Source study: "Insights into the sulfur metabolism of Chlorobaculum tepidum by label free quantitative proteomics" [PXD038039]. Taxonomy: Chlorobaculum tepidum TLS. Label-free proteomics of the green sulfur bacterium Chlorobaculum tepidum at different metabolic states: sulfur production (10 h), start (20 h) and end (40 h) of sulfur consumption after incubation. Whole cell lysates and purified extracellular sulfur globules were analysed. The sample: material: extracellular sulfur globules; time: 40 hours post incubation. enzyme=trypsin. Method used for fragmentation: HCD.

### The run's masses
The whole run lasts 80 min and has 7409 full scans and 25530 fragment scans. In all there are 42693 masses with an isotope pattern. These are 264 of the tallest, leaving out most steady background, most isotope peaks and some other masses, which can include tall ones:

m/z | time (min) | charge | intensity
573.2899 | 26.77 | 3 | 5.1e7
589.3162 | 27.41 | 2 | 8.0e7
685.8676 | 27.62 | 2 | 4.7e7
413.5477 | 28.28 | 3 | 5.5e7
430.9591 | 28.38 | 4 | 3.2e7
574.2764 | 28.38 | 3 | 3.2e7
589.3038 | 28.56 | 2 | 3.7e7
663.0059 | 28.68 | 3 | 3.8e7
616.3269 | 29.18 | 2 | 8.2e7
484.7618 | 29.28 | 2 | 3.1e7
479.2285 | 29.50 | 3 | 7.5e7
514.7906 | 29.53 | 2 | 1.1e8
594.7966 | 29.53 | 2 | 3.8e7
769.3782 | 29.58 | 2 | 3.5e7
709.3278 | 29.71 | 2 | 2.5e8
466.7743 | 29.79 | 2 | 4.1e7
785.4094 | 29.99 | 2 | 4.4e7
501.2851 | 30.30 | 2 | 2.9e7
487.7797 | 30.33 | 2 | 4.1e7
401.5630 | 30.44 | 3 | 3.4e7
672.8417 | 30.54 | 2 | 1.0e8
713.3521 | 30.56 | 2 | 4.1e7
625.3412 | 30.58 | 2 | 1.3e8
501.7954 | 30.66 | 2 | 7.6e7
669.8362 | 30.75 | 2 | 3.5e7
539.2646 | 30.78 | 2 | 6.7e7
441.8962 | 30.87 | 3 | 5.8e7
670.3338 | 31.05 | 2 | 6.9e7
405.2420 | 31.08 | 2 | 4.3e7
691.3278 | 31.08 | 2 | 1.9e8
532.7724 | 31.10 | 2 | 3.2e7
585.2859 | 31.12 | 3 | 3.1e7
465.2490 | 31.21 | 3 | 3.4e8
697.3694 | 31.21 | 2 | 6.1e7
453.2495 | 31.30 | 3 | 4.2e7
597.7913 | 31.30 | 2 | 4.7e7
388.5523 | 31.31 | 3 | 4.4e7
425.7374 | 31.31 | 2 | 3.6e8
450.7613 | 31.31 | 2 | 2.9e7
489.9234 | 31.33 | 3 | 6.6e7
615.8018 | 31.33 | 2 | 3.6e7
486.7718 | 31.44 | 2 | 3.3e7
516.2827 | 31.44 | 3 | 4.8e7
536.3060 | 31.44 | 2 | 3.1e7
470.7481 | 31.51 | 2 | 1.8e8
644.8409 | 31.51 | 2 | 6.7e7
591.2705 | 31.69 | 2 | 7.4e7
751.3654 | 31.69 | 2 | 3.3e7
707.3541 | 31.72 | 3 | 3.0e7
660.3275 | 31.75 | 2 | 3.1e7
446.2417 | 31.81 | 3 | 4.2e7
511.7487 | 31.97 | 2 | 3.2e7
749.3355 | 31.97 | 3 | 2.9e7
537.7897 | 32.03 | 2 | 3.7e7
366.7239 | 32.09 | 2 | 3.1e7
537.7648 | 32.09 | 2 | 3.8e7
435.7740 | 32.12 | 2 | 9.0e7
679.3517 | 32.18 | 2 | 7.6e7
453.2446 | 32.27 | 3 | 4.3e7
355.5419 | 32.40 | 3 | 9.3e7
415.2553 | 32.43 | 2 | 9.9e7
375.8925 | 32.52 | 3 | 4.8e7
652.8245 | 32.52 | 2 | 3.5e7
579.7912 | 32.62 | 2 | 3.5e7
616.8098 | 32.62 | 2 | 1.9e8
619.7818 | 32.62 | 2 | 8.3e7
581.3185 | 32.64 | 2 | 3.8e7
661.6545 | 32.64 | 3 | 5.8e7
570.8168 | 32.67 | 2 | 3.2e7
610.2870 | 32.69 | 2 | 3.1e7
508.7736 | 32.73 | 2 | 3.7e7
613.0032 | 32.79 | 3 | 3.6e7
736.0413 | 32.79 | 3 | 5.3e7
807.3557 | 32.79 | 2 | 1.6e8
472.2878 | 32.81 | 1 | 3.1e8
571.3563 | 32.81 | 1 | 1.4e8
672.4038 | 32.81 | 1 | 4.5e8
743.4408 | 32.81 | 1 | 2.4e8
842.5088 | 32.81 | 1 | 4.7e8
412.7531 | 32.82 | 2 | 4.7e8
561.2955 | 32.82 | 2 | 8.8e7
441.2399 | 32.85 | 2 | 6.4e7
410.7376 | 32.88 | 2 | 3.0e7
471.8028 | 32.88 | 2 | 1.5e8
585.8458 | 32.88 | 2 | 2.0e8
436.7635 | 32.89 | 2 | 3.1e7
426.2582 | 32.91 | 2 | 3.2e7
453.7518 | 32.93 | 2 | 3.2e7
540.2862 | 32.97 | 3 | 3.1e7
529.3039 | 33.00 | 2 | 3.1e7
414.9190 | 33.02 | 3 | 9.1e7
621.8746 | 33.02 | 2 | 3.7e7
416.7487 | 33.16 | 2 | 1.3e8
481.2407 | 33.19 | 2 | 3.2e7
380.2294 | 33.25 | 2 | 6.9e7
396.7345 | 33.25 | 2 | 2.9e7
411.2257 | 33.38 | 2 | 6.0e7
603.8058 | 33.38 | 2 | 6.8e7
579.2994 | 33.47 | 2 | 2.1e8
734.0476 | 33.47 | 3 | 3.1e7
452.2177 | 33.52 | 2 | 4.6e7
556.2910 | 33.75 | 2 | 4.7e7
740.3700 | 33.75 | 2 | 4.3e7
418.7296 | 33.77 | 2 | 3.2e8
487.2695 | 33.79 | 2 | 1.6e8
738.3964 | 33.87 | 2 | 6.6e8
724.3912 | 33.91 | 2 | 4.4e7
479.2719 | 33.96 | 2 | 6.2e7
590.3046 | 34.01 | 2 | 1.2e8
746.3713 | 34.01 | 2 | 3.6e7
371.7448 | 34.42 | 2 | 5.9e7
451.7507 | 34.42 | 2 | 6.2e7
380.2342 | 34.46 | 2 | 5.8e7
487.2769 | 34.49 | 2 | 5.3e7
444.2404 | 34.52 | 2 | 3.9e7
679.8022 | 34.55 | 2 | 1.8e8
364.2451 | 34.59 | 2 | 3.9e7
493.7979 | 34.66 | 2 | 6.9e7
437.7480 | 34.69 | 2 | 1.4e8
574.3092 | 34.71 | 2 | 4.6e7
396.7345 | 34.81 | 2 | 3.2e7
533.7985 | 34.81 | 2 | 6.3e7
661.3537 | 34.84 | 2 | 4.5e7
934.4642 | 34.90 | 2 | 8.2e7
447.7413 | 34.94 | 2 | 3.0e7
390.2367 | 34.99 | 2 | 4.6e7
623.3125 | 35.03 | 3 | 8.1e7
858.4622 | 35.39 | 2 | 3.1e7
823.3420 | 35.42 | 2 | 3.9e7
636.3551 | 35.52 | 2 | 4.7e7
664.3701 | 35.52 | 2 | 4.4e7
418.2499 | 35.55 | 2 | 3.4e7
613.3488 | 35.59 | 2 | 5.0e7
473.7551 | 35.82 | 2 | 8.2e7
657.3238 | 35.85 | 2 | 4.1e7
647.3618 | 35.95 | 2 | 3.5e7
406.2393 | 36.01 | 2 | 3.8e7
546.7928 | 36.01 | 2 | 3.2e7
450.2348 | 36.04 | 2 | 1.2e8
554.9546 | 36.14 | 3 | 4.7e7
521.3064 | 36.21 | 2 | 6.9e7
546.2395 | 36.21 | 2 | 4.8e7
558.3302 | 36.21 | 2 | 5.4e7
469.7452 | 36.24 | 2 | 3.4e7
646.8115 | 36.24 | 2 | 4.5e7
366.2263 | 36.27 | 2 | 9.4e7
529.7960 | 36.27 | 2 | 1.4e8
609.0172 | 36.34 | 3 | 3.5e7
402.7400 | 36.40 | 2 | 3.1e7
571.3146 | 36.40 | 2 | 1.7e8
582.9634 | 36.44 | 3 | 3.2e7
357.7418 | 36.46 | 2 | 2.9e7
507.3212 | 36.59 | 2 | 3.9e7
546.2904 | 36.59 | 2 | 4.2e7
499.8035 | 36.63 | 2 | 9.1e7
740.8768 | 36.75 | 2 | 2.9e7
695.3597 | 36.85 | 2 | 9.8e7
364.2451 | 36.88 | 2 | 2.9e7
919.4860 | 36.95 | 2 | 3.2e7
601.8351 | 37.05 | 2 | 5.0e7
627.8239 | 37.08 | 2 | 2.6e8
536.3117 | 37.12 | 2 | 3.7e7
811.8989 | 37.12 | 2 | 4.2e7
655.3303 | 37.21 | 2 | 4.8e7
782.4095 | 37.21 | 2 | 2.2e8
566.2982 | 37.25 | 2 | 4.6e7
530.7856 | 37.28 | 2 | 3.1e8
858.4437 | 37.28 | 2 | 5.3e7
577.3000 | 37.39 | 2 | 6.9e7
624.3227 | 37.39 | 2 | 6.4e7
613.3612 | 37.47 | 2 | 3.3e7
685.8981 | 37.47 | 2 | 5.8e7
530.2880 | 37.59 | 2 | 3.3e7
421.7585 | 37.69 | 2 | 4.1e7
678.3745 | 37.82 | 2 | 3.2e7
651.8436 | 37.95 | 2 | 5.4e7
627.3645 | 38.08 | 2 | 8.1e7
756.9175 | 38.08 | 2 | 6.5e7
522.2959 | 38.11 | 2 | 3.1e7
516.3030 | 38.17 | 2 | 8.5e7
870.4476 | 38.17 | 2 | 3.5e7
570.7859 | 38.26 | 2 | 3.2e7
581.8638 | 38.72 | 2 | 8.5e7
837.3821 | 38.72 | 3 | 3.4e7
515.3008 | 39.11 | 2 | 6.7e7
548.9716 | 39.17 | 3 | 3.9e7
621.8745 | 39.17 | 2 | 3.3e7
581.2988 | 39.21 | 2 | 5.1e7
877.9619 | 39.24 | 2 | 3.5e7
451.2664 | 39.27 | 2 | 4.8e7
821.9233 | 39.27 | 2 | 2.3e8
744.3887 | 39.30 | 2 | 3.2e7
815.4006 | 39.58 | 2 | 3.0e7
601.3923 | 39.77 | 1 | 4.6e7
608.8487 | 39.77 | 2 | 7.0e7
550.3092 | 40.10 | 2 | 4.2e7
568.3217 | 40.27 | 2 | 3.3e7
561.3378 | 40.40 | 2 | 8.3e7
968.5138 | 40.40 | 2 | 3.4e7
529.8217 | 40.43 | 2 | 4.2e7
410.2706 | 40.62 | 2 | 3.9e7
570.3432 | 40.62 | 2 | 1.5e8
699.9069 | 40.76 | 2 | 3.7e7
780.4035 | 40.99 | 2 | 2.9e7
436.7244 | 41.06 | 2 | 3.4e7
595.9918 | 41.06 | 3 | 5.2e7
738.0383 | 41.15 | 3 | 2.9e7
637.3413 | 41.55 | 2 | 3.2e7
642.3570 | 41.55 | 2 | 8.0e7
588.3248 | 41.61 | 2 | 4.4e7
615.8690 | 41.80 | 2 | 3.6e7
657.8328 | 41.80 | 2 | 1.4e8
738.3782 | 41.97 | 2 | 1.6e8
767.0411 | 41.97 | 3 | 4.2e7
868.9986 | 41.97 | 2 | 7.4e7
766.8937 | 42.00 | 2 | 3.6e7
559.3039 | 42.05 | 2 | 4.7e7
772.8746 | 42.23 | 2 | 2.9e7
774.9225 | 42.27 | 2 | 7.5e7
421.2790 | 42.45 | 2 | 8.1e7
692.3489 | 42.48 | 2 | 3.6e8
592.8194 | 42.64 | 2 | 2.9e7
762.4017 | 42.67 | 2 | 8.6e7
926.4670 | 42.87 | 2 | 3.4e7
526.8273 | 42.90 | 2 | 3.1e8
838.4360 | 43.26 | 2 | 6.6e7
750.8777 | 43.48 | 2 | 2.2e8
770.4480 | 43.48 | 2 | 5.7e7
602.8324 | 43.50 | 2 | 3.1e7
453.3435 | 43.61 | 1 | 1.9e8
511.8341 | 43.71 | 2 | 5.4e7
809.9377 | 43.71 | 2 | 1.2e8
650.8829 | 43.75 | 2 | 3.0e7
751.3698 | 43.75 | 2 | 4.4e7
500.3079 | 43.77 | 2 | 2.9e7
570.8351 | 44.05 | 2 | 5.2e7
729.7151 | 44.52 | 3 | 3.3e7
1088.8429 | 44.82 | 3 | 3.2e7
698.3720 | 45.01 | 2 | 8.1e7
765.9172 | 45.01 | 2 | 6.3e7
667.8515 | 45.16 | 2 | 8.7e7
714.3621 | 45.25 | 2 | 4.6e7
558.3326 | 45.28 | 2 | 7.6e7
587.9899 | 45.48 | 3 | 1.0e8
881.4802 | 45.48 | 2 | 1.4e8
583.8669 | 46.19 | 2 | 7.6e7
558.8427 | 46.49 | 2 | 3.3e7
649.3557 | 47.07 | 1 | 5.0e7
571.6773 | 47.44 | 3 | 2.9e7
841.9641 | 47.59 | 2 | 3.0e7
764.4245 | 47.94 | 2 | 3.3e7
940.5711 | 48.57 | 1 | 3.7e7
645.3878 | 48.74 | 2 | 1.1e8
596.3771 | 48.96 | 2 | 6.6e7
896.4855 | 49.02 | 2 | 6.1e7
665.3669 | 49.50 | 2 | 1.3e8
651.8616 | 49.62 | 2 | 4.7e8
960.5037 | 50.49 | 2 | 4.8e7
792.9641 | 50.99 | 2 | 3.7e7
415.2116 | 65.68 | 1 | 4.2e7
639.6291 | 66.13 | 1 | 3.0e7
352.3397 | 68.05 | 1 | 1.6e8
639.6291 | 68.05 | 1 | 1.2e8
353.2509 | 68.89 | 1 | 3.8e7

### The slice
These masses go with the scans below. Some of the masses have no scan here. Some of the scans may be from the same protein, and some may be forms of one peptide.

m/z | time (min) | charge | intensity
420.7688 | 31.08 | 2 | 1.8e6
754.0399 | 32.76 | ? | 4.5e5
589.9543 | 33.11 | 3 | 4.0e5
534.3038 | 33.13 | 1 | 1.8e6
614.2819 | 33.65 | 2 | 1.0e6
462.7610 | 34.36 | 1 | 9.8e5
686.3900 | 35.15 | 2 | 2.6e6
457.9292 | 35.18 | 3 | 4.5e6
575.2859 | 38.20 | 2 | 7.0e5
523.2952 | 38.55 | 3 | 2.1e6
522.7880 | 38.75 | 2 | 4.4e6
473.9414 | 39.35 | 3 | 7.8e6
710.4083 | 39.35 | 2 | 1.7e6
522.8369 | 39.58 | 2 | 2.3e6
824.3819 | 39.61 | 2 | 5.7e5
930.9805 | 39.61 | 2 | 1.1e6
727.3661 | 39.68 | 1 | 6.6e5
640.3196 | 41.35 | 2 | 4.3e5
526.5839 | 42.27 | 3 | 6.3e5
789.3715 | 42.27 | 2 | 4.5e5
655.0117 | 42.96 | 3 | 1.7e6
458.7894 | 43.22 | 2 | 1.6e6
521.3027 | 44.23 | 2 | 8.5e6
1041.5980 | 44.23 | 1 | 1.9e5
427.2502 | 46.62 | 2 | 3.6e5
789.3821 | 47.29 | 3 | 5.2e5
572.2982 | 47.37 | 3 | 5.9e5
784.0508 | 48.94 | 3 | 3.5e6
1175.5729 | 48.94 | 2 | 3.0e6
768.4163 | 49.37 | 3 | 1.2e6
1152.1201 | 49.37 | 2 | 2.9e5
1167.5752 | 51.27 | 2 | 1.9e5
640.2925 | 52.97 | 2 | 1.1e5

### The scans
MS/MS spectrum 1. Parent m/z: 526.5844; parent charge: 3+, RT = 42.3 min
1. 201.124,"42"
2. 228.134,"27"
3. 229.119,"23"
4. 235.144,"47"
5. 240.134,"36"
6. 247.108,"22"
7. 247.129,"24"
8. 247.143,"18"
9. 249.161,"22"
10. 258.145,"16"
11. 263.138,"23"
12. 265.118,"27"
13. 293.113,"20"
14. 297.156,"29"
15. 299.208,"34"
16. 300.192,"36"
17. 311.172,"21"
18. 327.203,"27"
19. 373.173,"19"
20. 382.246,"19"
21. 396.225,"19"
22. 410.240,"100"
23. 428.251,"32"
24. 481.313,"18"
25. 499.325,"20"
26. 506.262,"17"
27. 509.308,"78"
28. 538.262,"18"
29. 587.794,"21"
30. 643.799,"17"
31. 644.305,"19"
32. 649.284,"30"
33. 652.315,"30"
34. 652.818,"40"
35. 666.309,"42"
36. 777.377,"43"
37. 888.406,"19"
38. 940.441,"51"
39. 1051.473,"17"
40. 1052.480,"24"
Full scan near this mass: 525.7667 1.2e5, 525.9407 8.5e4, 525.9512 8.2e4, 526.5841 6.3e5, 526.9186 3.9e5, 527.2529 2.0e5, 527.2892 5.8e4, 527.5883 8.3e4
Best match: KEDFEKYVEYLD, 99%
Protein: 4Fe-4S ferredoxin-type domain-containing protein (CT0167, Q8KG03)
Peaks accounted for: 229.119 = y2-H2O+; 240.134 = b2-H2O+; 247.129 = y2+; 258.145 = b2+; 373.173 = b3+; 649.284 = b5+; 666.309 = b10++; 777.377 = b6+; 940.441 = b7+

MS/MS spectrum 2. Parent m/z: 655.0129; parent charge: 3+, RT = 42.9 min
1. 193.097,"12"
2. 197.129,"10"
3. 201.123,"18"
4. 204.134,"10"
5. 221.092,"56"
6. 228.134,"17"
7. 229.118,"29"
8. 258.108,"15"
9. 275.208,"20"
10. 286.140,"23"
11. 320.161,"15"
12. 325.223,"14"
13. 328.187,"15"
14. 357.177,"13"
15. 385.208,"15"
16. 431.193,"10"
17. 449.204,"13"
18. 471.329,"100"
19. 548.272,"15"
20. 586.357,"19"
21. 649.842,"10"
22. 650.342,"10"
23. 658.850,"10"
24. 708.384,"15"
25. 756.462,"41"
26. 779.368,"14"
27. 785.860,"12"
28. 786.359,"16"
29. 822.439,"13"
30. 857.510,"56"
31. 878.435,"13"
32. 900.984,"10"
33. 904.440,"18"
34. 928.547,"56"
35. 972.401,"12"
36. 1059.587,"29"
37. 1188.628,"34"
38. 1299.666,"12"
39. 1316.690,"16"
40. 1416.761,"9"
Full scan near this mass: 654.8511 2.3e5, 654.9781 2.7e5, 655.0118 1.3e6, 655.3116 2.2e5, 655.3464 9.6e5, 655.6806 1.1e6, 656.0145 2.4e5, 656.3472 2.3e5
Best match: YGVEVVQEMATGIDPVKK, 99%
Protein: Sulfide dehydrogenase, flavoprotein subunit (fccB-1, Q8KDN1)
Peaks accounted for: 193.097 = a2+; 197.129 = int. PV; 201.123 = int. VE-CO; 221.092 = b2+; 228.134 = int. VQ; 229.118 = int. VE; 258.108 = int. QE; 275.208 = y2+; 286.140 = int. GVE; 320.161 = b3+; 325.223 = int. PVK; 328.187 = int. VEV; 357.177 = int. VQE; 385.208 = int. GVEV; 431.193 = b4-H2O+; 449.204 = b4+; 471.329 = y4+; 548.272 = b5+; 586.357 = y5+; 649.842 = y12-H2O++; 650.342 = y12-H2O++ isotope; 658.850 = y12++; 708.384 = y13++; 756.462 = y7+; 822.439 = y15++; 857.510 = y8+; 904.440 = b8+; 928.547 = y9+; 1059.587 = y10+; 1188.628 = y11+; 1299.666 = y12-NH3+; 1316.690 = y12+

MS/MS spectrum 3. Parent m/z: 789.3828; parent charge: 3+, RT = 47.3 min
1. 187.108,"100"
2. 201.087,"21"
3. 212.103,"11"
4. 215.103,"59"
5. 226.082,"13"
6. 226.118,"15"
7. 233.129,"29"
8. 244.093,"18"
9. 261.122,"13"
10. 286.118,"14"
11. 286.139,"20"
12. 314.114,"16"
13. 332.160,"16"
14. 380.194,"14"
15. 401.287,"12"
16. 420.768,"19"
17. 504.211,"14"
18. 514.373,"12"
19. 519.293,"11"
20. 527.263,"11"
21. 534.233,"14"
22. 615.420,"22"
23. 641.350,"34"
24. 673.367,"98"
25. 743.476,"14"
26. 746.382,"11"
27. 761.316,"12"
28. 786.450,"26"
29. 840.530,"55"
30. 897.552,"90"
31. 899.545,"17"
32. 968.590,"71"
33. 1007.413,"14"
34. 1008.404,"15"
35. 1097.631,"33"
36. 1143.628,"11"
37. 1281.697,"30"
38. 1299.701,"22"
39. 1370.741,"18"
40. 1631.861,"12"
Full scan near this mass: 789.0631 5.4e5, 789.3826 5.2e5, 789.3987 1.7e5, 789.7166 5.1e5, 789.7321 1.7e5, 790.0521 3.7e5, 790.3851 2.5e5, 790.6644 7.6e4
Best match: DVAESSM[Oxidation]PYAW[Oxidation]EAGPQTLLLR, 80% or DVAESSMP[Oxidation]YAW[Oxidation]EAGPQTLLLR, 10%
The site of the modification is ambiguous.
Protein: Sulfide dehydrogenase, flavoprotein subunit (fccB-1, Q8KDN1)
Peaks accounted for (top candidate): 187.108 = a2+; 201.087 = int. AE; 215.103 = b2+; 226.118 = int. PQ; 233.129 = int. PY-CO; 261.122 = int. PY; 286.139 = b3+; 332.160 = int. PYA; 401.287 = y3+; 420.768 = y7++; 514.373 = y4+; 534.233 = int. PYAW[Oxidation]; 615.420 = y5+; 641.350 = y11-H2O++; 743.476 = y6+; 840.530 = y7+; 897.552 = y8+; 968.590 = y9+; 1097.631 = y10+; 1281.697 = y11-H2O+; 1299.701 = y11+; 1370.741 = y12+

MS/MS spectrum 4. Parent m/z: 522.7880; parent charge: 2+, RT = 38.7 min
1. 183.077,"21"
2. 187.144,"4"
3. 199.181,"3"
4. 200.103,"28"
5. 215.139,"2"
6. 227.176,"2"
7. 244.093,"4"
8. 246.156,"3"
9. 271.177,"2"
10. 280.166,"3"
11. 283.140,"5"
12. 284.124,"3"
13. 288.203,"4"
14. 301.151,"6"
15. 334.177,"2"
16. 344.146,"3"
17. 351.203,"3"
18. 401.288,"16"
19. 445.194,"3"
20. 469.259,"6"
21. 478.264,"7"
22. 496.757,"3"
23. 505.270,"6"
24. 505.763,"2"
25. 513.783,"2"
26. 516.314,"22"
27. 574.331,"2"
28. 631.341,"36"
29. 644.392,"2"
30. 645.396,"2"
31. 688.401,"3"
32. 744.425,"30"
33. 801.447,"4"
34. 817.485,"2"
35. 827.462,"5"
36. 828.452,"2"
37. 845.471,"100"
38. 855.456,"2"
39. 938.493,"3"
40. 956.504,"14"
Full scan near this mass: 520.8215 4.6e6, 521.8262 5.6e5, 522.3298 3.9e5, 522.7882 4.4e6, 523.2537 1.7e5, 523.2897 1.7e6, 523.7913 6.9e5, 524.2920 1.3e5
Best match: AQTLDDLIR, 99%
Protein: Thioredoxin 1 (trx1, Q8KEA4)
Peaks accounted for: 183.077 = b2-NH3+; 187.144 = int. TL-CO; 199.181 = int. LI-CO; 200.103 = b2+; 215.139 = int. TL; 227.176 = int. LI; 271.177 = y2-NH3+; 283.140 = b3-H2O+; 284.124 = b3-NH3+; 288.203 = y2+; 301.151 = b3+; 344.146 = int. LDD; 401.288 = y3+; 445.194 = int. TLDD; 478.264 = y8-H2O++; 513.783 = precursor-H2O++; 516.314 = y4+; 631.341 = y5+; 744.425 = y6+; 827.462 = y7-H2O+; 828.452 = y7-NH3+; 845.471 = y7+; 956.504 = y8-NH3+

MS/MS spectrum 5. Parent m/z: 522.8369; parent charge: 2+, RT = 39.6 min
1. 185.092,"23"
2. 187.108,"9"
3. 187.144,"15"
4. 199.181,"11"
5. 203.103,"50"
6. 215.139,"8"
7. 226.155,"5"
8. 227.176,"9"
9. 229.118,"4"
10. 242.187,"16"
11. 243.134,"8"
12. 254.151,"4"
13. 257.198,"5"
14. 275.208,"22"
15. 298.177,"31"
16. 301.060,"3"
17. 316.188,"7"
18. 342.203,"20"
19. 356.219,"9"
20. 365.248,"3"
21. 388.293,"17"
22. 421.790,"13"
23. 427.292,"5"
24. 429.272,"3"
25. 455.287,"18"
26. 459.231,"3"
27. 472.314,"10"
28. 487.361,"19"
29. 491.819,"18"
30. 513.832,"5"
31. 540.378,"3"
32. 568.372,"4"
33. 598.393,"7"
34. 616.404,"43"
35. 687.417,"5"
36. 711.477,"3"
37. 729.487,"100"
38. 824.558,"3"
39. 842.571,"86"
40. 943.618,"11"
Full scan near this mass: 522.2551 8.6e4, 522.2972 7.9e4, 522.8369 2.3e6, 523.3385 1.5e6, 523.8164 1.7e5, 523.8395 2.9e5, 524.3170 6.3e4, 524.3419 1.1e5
Best match: TTILEVLKK, 99%
Protein: Helix-turn-helix type 11 domain-containing protein (CT1067, Q8KDI3)
Peaks accounted for: 185.092 = b2-H2O+; 187.144 = int. TI-CO; 199.181 = int. IL-CO; 203.103 = b2+; 215.139 = int. TI; 227.176 = int. IL; 229.118 = int. EV; 242.187 = int. LK; 243.134 = int. LE; 257.198 = y2-H2O+; 275.208 = y2+; 298.177 = b3-H2O+; 316.188 = b3+; 342.203 = int. LEV; 356.219 = int. ILE; 365.248 = y6++; 388.293 = y3+; 421.790 = y7++; 429.272 = b4+; 455.287 = int. ILEV; 472.314 = y8++; 487.361 = y4+; 513.832 = precursor-H2O++; 598.393 = y5-H2O+; 616.404 = y5+; 711.477 = y6-H2O+; 729.487 = y6+; 824.558 = y7-H2O+; 842.571 = y7+; 943.618 = y8+

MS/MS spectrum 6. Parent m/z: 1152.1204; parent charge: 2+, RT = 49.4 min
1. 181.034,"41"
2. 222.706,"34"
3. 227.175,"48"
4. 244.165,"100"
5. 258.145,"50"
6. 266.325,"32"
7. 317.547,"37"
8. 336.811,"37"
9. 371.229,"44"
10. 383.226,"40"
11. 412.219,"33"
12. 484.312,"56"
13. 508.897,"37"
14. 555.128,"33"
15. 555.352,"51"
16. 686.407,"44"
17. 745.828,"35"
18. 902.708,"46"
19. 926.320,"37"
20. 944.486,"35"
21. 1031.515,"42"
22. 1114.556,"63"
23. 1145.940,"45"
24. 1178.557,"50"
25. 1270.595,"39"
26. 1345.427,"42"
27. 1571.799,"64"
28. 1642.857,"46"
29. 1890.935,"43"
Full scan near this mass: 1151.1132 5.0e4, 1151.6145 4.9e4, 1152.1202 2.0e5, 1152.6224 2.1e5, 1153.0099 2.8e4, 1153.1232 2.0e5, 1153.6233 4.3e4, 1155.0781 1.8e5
Best match: LLISGLAGSSLLM[Oxidation]SGGPLM[Oxidation]ASAPK, 90%
Protein: Sulfide dehydrogenase, flavoprotein subunit (fccB-1, Q8KDN1)
Peaks accounted for: 227.175 = b2+; 244.165 = y2+; 258.145 = int. ISG; 371.229 = int. LISG; 484.312 = b5+; 944.486 = y10+; 1031.515 = y11+; 1114.556 = y12-CH4SO+; 1178.557 = y12+; 1571.799 = y17-CH4SO+

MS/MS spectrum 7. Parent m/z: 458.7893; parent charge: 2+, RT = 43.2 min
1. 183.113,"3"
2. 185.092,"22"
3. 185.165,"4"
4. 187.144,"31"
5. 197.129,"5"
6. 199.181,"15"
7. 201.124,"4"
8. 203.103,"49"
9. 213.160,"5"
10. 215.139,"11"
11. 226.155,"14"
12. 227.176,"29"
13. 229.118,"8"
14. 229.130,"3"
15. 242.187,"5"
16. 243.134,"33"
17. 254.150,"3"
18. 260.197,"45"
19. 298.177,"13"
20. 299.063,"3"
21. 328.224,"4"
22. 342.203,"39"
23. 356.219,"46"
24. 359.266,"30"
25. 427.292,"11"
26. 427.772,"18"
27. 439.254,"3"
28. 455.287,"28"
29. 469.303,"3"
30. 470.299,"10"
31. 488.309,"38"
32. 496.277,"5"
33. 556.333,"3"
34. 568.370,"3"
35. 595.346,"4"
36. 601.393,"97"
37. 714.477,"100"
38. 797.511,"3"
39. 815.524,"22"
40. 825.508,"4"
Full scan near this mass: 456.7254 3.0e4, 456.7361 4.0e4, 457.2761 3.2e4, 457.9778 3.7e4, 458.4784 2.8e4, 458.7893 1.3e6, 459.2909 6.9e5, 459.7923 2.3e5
Compared with scan 5, the neutral mass is about 128.10 Da lighter. Shared peaks include that scan's b2+. Moved by the same mass: scan 5's y3+ to 260.197 (y2+ here), y4+ to 359.266 (y3+ here), y5+ to 488.309 (y4+ here), y6+ to 601.393 (y5+ here), y7+ to 714.477 (y6+ here).
Best match: TTILEVLK, 99%
Protein: Helix-turn-helix type 11 domain-containing protein (CT1067, Q8KDI3)
Peaks accounted for: 185.092 = b2-H2O+; 185.165 = int. VL-CO; 187.144 = int. TI-CO; 197.129 = int. TI-H2O; 199.181 = int. IL-CO; 201.124 = int. EV-CO; 203.103 = b2+; 213.160 = int. VL; 215.139 = int. TI; 227.176 = int. IL; 229.118 = int. EV; 242.187 = y2-H2O+; 243.134 = int. LE; 260.197 = y2+; 298.177 = b3-H2O+; 328.224 = int. TIL; 342.203 = int. LEV; 356.219 = int. ILE; 359.266 = y3+; 455.287 = int. ILEV; 470.299 = y4-H2O+; 488.309 = y4+; 601.393 = y5+; 714.477 = y6+; 797.511 = y7-H2O+; 815.524 = y7+

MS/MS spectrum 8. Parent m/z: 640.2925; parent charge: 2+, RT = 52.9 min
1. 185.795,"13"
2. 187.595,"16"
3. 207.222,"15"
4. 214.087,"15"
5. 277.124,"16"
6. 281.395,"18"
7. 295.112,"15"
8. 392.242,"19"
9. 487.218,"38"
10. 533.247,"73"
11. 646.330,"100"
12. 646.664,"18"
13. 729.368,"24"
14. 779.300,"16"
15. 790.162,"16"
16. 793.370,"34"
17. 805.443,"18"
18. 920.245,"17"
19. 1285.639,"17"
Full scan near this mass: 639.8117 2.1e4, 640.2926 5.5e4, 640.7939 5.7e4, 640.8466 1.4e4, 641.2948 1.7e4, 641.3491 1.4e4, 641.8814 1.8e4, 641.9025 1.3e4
Best match: [Gln->pyro-Glu]-QDLFM[Oxidation]LGWDR, 90%
Protein: Sulfide dehydrogenase, flavoprotein subunit (fccB-1, Q8KDN1)
Peaks accounted for: 295.112 = int. FM[Oxidation]; 487.218 = b4+; 533.247 = y4+; 646.330 = y5+; 729.368 = y6-CH4SO+; 793.370 = y6+

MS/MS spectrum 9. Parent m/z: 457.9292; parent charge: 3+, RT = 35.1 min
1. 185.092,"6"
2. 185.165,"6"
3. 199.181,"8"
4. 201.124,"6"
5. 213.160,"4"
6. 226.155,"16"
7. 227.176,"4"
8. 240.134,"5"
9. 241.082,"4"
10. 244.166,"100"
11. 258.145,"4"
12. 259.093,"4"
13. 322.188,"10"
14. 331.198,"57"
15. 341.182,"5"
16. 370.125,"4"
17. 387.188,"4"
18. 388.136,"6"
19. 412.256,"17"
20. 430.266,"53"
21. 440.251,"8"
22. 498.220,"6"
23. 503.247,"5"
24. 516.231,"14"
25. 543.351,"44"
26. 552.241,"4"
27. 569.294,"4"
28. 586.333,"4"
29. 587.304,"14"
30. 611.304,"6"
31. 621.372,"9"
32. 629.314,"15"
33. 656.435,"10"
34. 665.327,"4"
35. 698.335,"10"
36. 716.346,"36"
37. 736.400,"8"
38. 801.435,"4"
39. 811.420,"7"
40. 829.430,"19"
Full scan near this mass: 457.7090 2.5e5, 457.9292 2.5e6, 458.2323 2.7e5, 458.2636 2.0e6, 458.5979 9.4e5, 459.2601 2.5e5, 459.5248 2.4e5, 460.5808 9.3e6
Best match: SLKEEELIVSPK, 99%
Protein: Helix-turn-helix type 11 domain-containing protein (CT1067, Q8KDI3)
Peaks accounted for: 185.092 = int. SP; 185.165 = int. IV-CO; 199.181 = int. LI-CO; 201.124 = b2+; 213.160 = int. IV; 226.155 = y2-H2O+; 227.176 = int. LI; 240.134 = int. KE-H2O; 241.082 = int. EE-H2O; 244.166 = y2+; 258.145 = int. KE; 259.093 = int. EE; 331.198 = y3+; 370.125 = int. EEE-H2O; 387.188 = int. KEE; 388.136 = int. EEE; 412.256 = y4-H2O+; 430.266 = y4+; 440.251 = b4-H2O+; 516.231 = int. KEEE; 543.351 = y5+; 569.294 = b5-H2O+; 586.333 = y10++; 587.304 = b5+; 656.435 = y6+; 698.335 = b6-H2O+; 716.346 = b6+; 801.435 = a7+; 811.420 = b7-H2O+; 829.430 = b7+

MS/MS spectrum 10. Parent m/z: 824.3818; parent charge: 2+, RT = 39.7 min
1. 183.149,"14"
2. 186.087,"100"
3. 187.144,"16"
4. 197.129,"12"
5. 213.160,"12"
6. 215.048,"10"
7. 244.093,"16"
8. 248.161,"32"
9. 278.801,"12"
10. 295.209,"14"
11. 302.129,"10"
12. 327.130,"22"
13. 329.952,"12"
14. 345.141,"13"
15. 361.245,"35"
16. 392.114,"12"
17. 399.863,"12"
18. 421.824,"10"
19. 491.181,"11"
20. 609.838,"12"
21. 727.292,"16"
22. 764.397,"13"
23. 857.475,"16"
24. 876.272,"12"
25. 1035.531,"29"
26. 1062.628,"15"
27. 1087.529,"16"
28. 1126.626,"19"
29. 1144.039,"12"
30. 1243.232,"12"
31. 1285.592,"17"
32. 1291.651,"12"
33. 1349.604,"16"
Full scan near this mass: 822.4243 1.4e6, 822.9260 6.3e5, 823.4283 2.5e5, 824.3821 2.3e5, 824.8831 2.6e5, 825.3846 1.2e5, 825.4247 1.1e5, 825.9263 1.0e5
Best match: GQLDM[Oxidation]DDYGYILTK, 90%
Protein: Thioredoxin reductase (trxB, Q8KE48)
Peaks accounted for: 186.087 = b2+; 248.161 = y2+; 361.245 = y3+; 491.181 = int. LDM[Oxidation]D; 727.292 = b7-CH4SO+; 857.475 = y7+; 1087.529 = y9+; 1285.592 = y11-CH4SO+; 1349.604 = y11+

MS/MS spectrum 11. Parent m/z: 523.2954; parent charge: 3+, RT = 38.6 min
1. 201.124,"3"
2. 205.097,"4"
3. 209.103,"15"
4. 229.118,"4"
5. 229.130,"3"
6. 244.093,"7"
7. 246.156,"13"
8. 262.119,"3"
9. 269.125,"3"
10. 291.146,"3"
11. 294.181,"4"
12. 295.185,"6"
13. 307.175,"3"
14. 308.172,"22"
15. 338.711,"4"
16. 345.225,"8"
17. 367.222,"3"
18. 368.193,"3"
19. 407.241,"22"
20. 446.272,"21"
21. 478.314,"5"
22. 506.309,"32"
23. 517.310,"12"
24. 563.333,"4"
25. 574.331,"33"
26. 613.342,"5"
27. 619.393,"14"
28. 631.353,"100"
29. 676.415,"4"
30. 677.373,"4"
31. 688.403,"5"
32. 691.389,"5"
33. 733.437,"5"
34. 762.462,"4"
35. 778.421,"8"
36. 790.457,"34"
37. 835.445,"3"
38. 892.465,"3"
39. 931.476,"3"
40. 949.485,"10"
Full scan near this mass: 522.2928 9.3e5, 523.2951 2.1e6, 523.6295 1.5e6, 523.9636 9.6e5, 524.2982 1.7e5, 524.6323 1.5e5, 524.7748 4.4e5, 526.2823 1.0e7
Best match: AHVVVIGGGFGGATVAR, 99%
Protein: Sulfide dehydrogenase, flavoprotein subunit (fccB-1, Q8KDN1)
Peaks accounted for: 201.124 = int. TV; 205.097 = int. GF; 209.103 = b2+; 229.130 = y2-NH3+; 246.156 = y2+; 262.119 = int. GGF; 307.175 = y7-H2O++; 308.172 = b3+; 338.711 = b7++; 345.225 = y3+; 367.222 = b8++; 407.241 = b4+; 446.272 = y4+; 478.314 = a5+; 506.309 = b5+; 517.310 = y5+; 574.331 = y6+; 613.342 = y7-H2O+; 619.393 = b6+; 631.353 = y7+; 676.415 = b7+; 733.437 = b8+; 762.462 = a9+; 778.421 = y8+; 790.457 = b9+; 835.445 = y9+; 892.465 = y10+; 931.476 = y11-H2O+; 949.485 = y11+

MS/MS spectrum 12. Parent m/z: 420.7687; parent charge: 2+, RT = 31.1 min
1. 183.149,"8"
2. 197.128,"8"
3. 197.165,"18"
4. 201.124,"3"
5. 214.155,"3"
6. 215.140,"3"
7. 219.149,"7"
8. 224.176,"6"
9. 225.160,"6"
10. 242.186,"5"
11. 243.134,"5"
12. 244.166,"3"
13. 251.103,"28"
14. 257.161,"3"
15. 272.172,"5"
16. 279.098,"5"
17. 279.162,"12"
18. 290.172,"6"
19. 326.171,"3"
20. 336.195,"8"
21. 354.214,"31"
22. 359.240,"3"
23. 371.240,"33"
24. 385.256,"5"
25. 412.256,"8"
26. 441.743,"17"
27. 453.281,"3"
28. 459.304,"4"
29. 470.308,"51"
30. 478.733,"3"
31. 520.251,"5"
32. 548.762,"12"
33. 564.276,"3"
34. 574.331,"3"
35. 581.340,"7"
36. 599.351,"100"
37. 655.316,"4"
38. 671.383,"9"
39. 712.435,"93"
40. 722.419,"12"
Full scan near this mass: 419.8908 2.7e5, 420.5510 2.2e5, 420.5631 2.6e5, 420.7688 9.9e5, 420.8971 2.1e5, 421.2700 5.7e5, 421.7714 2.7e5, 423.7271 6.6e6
Best match: KLEVPVR, 95%
Protein: Coenzyme Q-binding protein COQ10 START domain-containing protein (CT1061, Q8KDI9)
Peaks accounted for: 197.128 = int. VP; 215.140 = int. LE-CO; 224.176 = b2-H2O+; 225.160 = b2-NH3+; 242.186 = b2+; 243.134 = int. LE; 257.161 = y2-NH3+; 326.171 = int. EVP; 354.214 = y3-NH3+; 371.240 = y3+; 412.256 = precursor-NH3++; 453.281 = y4-NH3+; 470.308 = y4+; 581.340 = y5-H2O+; 599.351 = y5+; 712.435 = y6+

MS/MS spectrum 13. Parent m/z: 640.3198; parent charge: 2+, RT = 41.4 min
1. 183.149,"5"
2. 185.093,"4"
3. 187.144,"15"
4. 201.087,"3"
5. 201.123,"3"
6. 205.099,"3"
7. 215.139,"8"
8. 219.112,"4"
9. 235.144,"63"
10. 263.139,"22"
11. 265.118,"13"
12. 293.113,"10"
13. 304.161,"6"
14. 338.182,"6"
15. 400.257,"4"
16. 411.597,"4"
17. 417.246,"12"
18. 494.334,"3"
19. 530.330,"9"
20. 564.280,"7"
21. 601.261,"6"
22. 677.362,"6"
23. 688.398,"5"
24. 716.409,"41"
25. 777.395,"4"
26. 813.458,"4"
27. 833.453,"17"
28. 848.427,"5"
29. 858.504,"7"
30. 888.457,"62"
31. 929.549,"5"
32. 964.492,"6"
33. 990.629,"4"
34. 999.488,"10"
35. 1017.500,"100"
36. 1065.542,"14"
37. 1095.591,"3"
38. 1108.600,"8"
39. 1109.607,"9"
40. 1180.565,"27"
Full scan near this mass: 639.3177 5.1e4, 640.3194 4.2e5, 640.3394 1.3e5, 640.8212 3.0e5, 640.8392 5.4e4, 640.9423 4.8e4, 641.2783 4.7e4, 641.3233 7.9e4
Best match: VYEGDWLIER, 99%
Protein: Coenzyme Q-binding protein COQ10 START domain-containing protein (CT1061, Q8KDI9)
Peaks accounted for: 235.144 = a2+; 263.139 = b2+; 265.118 = int. YE-CO; 293.113 = int. YE; 304.161 = y2+; 417.246 = y3+; 530.330 = y4+; 716.409 = y5+; 888.457 = y7+; 999.488 = y8-H2O+; 1017.500 = y8+; 1180.565 = y9+

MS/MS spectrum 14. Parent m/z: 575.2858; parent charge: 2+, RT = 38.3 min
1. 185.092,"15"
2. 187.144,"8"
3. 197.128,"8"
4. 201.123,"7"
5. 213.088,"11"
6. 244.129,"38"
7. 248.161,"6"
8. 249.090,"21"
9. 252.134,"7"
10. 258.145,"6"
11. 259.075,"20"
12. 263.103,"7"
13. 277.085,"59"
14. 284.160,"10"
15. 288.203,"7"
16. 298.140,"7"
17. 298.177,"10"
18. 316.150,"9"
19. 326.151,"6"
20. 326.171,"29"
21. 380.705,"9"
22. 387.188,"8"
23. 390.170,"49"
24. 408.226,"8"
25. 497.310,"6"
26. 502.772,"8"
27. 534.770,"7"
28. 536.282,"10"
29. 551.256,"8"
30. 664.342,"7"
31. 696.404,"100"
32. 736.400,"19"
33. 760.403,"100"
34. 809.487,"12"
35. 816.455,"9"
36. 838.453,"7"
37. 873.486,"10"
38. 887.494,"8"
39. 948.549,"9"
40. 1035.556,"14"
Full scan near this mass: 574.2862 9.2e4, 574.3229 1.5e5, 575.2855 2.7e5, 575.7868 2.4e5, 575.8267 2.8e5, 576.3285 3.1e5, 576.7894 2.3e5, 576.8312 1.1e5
Best match: M[Oxidation]EIPLDM[Oxidation]LR, 90%
Protein: Nucleotidyltransferase family protein (CT0695, Q8KEJ4)
Peaks accounted for: 213.088 = b2-CH4SO+; 249.090 = a2+; 259.075 = b2-H2O+; 277.085 = b2+; 288.203 = y2+; 326.171 = b3-CH4SO+; 380.705 = y6++; 390.170 = b3+; 696.404 = y6-CH4SO+; 760.403 = y6+; 809.487 = y7-CH4SO+; 873.486 = y7+
Further peaks fit a co-eluting peptide: TTVLTVQGFGK, 2+, precursor 575.83. Ions: 408.226 = y4+; 536.282 = y5+; 736.400 = y7+; 948.549 = y9+

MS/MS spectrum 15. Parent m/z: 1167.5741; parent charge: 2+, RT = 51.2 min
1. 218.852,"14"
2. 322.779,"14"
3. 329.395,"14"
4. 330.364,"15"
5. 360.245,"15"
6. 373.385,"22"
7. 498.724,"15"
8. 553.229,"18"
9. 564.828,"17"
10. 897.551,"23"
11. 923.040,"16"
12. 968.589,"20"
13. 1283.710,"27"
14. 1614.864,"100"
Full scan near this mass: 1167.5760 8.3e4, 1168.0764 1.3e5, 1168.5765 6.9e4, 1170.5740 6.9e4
Best match: DVAESSMPYAWEAGPQTLLLR, 60%
Protein: Sulfide dehydrogenase, flavoprotein subunit (fccB-1, Q8KDN1), if the peptide is right
Peaks accounted for: 897.551 = y8+; 968.589 = y9+; 1283.710 = y11+; 1614.864 = y14+

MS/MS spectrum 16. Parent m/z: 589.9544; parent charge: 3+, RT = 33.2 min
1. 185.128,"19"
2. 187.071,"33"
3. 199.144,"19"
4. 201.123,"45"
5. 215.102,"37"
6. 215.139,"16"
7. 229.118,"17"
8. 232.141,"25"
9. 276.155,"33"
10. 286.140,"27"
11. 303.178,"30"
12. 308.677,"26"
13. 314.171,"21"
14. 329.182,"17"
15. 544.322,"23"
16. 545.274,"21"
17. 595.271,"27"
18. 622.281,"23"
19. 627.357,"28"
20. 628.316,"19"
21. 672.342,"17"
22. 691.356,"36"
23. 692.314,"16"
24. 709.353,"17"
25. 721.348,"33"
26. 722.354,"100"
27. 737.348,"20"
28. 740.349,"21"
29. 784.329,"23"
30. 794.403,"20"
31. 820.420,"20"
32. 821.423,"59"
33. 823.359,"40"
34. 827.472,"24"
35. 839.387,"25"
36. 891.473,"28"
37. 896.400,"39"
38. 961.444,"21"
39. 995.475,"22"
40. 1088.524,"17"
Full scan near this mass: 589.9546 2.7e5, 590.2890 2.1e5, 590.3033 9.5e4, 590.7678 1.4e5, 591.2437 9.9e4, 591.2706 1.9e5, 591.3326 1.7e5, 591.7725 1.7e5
Best match: LDPAKM[Oxidation]TVATEFGDEK, 90%
Protein: Sulfide dehydrogenase, flavoprotein subunit (fccB-1, Q8KDN1)
Peaks accounted for: 201.123 = a2+; 229.118 = b2+; 276.155 = y2+; 545.274 = int. PAKM[Oxidation]T; 595.271 = y5+; 622.281 = y11++; 672.342 = b6+; 896.400 = y8+; 995.475 = y9+

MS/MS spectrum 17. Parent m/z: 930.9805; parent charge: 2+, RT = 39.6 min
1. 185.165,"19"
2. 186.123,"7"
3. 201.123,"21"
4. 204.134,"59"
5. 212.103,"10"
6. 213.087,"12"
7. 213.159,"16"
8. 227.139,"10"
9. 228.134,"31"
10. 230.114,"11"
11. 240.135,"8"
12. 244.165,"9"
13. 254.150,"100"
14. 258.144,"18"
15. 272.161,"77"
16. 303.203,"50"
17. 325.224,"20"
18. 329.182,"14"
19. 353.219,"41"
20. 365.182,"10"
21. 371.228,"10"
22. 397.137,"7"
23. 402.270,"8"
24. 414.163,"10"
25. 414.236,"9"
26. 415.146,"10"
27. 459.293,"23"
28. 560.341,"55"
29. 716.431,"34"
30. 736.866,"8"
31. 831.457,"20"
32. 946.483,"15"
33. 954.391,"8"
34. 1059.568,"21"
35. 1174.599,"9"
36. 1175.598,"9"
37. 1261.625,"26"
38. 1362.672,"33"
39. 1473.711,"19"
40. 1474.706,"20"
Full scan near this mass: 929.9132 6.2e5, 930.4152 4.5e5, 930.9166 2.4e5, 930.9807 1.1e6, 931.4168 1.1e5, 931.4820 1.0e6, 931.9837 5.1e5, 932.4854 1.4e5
Best match: GITVQTSDLDDGVTGVVGK, 99%
Protein: Coenzyme Q-binding protein COQ10 START domain-containing protein (CT1061, Q8KDI9)
Peaks accounted for: 186.123 = y2-H2O+; 201.123 = int. TV; 204.134 = y2+; 212.103 = int. QT-H2O; 228.134 = int. VQ; 230.114 = int. QT; 240.135 = int. GVT-H2O; 244.165 = a3+; 254.150 = b3-H2O+; 258.144 = int. GVT; 272.161 = b3+; 303.203 = y3+; 329.182 = int. TVQ; 353.219 = b4-H2O+; 371.228 = b4+; 402.270 = y4+; 459.293 = y5+; 560.341 = y6+; 716.431 = y8+; 736.866 = y15-H2O++; 831.457 = y9+; 946.483 = y10+; 1059.568 = y11+; 1174.599 = y12+; 1175.598 = y12+ isotope; 1261.625 = y13+; 1362.672 = y14+; 1473.711 = y15-NH3+; 1474.706 = y15-NH3+ isotope

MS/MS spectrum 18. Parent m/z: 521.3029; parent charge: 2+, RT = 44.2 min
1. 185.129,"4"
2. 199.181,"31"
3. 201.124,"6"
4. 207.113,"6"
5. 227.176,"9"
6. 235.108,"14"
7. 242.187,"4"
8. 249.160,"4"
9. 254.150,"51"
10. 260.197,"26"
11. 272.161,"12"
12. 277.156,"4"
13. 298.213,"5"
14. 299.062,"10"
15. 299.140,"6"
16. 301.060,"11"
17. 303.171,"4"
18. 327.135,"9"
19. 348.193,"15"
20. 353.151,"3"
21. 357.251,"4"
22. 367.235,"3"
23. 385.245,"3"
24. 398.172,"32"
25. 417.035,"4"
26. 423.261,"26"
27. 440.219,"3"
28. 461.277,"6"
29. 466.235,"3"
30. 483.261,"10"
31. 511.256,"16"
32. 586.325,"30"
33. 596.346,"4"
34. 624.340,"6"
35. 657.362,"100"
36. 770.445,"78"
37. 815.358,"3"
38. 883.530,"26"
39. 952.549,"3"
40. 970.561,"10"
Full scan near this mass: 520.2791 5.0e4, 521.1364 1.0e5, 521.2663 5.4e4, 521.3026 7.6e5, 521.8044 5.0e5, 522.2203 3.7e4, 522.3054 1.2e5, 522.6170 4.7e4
Best match: ASLIAYYLK, 99%
Protein: Sulfide dehydrogenase, flavoprotein subunit (fccB-1, Q8KDN1)
Peaks accounted for: 185.129 = int. IA; 199.181 = int. LI-CO; 201.124 = int. SL; 207.113 = int. AY-CO; 227.176 = int. LI; 235.108 = int. AY; 242.187 = y2-H2O+; 249.160 = int. YL-CO; 254.150 = b3-H2O+; 260.197 = y2+; 272.161 = b3+; 277.156 = int. YL; 298.213 = int. LIA; 299.140 = int. YY-CO; 327.135 = int. YY; 348.193 = int. IAY; 357.251 = a4+; 367.235 = b4-H2O+; 385.245 = b4+; 398.172 = int. AYY; 423.261 = y3+; 440.219 = int. YYL; 461.277 = int. LIAY; 511.256 = int. IAYY; 586.325 = y4+; 657.362 = y5+; 770.445 = y6+; 883.530 = y7+; 952.549 = y8-H2O+; 970.561 = y8+

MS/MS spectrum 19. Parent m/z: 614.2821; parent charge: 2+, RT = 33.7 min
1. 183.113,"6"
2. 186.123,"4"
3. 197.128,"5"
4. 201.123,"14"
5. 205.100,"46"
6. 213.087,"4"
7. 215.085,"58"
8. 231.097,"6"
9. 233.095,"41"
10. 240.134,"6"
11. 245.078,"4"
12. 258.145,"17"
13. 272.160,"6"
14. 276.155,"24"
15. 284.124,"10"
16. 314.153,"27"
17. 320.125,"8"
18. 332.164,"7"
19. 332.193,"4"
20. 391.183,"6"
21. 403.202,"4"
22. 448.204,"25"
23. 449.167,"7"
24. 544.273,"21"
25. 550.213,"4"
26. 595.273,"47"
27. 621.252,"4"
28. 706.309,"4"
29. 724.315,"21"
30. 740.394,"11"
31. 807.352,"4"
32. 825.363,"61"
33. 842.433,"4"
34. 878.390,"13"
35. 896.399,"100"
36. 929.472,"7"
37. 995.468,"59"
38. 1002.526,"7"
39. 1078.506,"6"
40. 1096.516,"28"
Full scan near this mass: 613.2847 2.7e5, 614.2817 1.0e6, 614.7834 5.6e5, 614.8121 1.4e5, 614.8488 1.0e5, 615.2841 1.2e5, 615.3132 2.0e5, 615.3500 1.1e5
Compared with scan 16, this peptide measures about 540.29 Da lighter. The peaks in common include that scan's y2+, y5+, y8+ and y9+.
Best match: MTVATEFGDEK, 99%
Protein: Sulfide dehydrogenase, flavoprotein subunit (fccB-1, Q8KDN1)
Peaks accounted for: 183.113 = int. TV-H2O; 201.123 = int. TV; 205.100 = a2+; 213.087 = int. TE-H2O; 215.085 = b2-H2O+; 231.097 = int. TE; 233.095 = b2+; 245.078 = int. DE; 258.145 = y2-H2O+; 272.160 = int. TVA; 276.155 = y2+; 314.153 = b3-H2O+; 320.125 = int. FGD; 332.164 = b3+; 391.183 = y3+; 403.202 = b4+; 448.204 = y4+; 449.167 = int. EFGD; 595.273 = y5+; 706.309 = y6-H2O+; 724.315 = y6+; 807.352 = y7-H2O+; 825.363 = y7+; 878.390 = y8-H2O+; 896.399 = y8+; 995.468 = y9+; 1078.506 = y10-H2O+; 1096.516 = y10+

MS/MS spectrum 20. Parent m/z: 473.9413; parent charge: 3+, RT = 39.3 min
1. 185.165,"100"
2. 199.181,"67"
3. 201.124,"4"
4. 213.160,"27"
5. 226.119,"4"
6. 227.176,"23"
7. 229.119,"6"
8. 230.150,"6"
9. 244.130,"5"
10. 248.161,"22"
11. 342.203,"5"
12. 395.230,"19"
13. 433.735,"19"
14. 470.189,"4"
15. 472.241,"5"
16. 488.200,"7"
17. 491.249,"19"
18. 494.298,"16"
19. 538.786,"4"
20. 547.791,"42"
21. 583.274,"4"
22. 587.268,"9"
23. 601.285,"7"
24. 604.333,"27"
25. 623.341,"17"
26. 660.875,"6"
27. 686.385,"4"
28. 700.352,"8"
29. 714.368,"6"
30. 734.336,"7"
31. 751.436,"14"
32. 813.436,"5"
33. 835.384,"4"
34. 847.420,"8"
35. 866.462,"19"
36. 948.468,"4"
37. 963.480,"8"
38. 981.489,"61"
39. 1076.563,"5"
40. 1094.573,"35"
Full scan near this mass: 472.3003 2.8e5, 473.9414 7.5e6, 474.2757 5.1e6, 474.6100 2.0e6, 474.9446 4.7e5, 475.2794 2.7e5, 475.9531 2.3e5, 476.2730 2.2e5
Best match: VIILDDKEVFTK, 99%
Protein: Sulfide dehydrogenase, flavoprotein subunit (fccB-1, Q8KDN1)
Peaks accounted for: 185.165 = a2+; 199.181 = int. II-CO; 201.124 = int. LD-CO; 213.160 = b2+; 227.176 = int. II; 229.119 = int. LD; 230.150 = y2-H2O+; 244.130 = int. DK; 248.161 = y2+; 342.203 = int. ILD; 395.230 = y3+; 433.735 = y7++; 472.241 = int. LDDK; 488.200 = int. DDKE; 491.249 = y8++; 494.298 = y4+; 538.786 = y9-H2O++; 547.791 = y9++; 604.333 = y10++; 623.341 = y5+; 660.875 = y11++; 751.436 = y6+; 866.462 = y7+; 963.480 = y8-H2O+; 981.489 = y8+; 1076.563 = y9-H2O+; 1094.573 = y9+

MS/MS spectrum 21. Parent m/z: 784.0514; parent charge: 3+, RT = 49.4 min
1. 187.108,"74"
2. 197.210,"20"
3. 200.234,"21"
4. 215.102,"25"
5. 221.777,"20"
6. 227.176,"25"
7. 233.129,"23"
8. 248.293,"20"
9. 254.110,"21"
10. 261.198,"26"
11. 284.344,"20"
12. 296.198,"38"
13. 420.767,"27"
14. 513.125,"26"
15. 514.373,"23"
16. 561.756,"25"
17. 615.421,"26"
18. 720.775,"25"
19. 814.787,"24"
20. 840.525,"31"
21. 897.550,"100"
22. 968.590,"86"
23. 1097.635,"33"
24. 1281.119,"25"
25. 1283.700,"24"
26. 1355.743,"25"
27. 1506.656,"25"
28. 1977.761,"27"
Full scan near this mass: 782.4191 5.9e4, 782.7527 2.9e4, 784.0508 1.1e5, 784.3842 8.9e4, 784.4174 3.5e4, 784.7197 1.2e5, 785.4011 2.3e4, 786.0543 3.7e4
Best match: DVAESSM[Oxidation]PYAWEAGPQTLLLR, 90%
Protein: Sulfide dehydrogenase, flavoprotein subunit (fccB-1, Q8KDN1)
Peaks accounted for: 187.108 = a2+; 215.102 = b2+; 227.176 = int. LL; 420.767 = y7++; 514.373 = y4+; 615.421 = y5+; 840.525 = y7+; 897.550 = y8+; 968.590 = y9+; 1097.635 = y10+; 1283.700 = y11+

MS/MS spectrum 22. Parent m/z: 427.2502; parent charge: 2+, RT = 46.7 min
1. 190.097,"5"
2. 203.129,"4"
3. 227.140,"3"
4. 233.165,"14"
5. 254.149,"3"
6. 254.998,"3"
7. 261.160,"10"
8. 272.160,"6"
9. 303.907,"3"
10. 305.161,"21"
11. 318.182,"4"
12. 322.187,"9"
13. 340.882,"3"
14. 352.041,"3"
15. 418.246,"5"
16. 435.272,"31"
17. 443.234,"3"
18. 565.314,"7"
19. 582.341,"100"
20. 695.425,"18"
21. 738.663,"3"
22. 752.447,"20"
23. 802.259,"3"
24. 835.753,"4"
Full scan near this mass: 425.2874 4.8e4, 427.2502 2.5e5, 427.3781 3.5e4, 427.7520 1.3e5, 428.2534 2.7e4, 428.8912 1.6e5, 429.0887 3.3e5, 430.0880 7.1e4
Best match: TGIFLFR, 99%
Protein: Coenzyme Q-binding protein COQ10 START domain-containing protein (CT1061, Q8KDI9)
Peaks accounted for: 233.165 = int. IF-CO; 254.149 = b3-H2O+; 261.160 = int. IF; 272.160 = b3+; 305.161 = y2-NH3+; 318.182 = int. GIF; 322.187 = y2+; 418.246 = precursor-H2O++; 435.272 = y3+; 565.314 = y4-NH3+; 582.341 = y4+; 695.425 = y5+; 752.447 = y6+

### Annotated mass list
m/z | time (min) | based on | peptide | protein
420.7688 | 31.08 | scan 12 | KLEVPVR | Coenzyme Q-binding protein COQ10 START domain-containing protein (Q8KDI9)
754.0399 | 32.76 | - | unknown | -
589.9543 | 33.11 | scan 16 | LDPAKM[Oxidation]TVATEFGDEK | fccB-1
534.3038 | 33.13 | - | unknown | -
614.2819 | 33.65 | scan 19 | MTVATEFGDEK | fccB-1
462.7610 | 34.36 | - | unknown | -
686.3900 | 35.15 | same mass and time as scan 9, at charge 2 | SLKEEELIVSPK | Helix-turn-helix type 11 domain-containing protein (Q8KDI3)
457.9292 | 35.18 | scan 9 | SLKEEELIVSPK | Helix-turn-helix type 11 domain-containing protein (Q8KDI3)
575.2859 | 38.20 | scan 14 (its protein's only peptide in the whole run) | M[Oxidation]EIPLDM[Oxidation]LR | Nucleotidyltransferase family protein (Q8KEJ4) (rests on one peptide)
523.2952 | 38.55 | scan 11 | AHVVVIGGGFGGATVAR | fccB-1
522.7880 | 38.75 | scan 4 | AQTLDDLIR | trx1
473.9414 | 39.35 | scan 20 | VIILDDKEVFTK | fccB-1
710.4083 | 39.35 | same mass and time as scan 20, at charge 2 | VIILDDKEVFTK | fccB-1
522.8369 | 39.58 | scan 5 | TTILEVLKK | Helix-turn-helix type 11 domain-containing protein (Q8KDI3)
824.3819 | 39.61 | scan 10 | GQLDM[Oxidation]DDYGYILTK | trxB
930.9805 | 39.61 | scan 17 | GITVQTSDLDDGVTGVVGK | Coenzyme Q-binding protein COQ10 START domain-containing protein (Q8KDI9)
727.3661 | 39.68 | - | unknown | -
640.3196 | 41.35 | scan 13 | VYEGDWLIER | Coenzyme Q-binding protein COQ10 START domain-containing protein (Q8KDI9)
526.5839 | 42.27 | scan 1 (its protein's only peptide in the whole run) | KEDFEKYVEYLD | 4Fe-4S ferredoxin-type domain-containing protein (Q8KG03) (rests on one peptide)
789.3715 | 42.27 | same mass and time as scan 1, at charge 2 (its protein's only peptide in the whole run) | KEDFEKYVEYLD | 4Fe-4S ferredoxin-type domain-containing protein (Q8KG03) (rests on one peptide)
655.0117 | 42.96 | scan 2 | YGVEVVQEMATGIDPVKK | fccB-1
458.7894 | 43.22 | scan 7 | TTILEVLK | Helix-turn-helix type 11 domain-containing protein (Q8KDI3)
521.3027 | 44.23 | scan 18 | ASLIAYYLK | fccB-1
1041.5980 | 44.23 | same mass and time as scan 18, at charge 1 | ASLIAYYLK | fccB-1
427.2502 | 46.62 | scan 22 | TGIFLFR | Coenzyme Q-binding protein COQ10 START domain-containing protein (Q8KDI9)
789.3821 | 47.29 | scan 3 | DVAESSM[Oxidation]PYAW[Oxidation]EAGPQTLLLR (site uncertain) | fccB-1
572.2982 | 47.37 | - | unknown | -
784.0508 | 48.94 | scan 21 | DVAESSM[Oxidation]PYAWEAGPQTLLLR | fccB-1
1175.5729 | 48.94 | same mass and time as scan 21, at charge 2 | DVAESSM[Oxidation]PYAWEAGPQTLLLR | fccB-1
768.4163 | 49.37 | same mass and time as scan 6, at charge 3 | LLISGLAGSSLLM[Oxidation]SGGPLM[Oxidation]ASAPK | fccB-1
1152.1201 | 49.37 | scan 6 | LLISGLAGSSLLM[Oxidation]SGGPLM[Oxidation]ASAPK | fccB-1
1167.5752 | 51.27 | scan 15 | DVAESSMPYAWEAGPQTLLLR (uncertain) | fccB-1, if the peptide is right
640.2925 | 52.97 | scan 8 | [Gln->pyro-Glu]-QDLFM[Oxidation]LGWDR | fccB-1

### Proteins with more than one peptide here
- Scans 2, 3, 6, 8, 11, 16, 18, 19, 20 and 21: 9 peptides of Sulfide dehydrogenase, flavoprotein subunit (fccB-1, Q8KDN1). These scans cover residues 13-53, 103-120, 154-174, 205-213, 221-242 and 262-277 of its 430 residues. Scan 15 may belong here too.
- Scans 5, 7 and 9: 3 peptides of Helix-turn-helix type 11 domain-containing protein (CT1067, Q8KDI3). These scans cover residues 5-13 and 40-51 of its 59 residues.
- Scans 12, 13, 17 and 22: 4 peptides of Coenzyme Q-binding protein COQ10 START domain-containing protein (CT1061, Q8KDI9). These scans cover residues 36-42, 52-70, 118-124 and 152-161 of its 235 residues.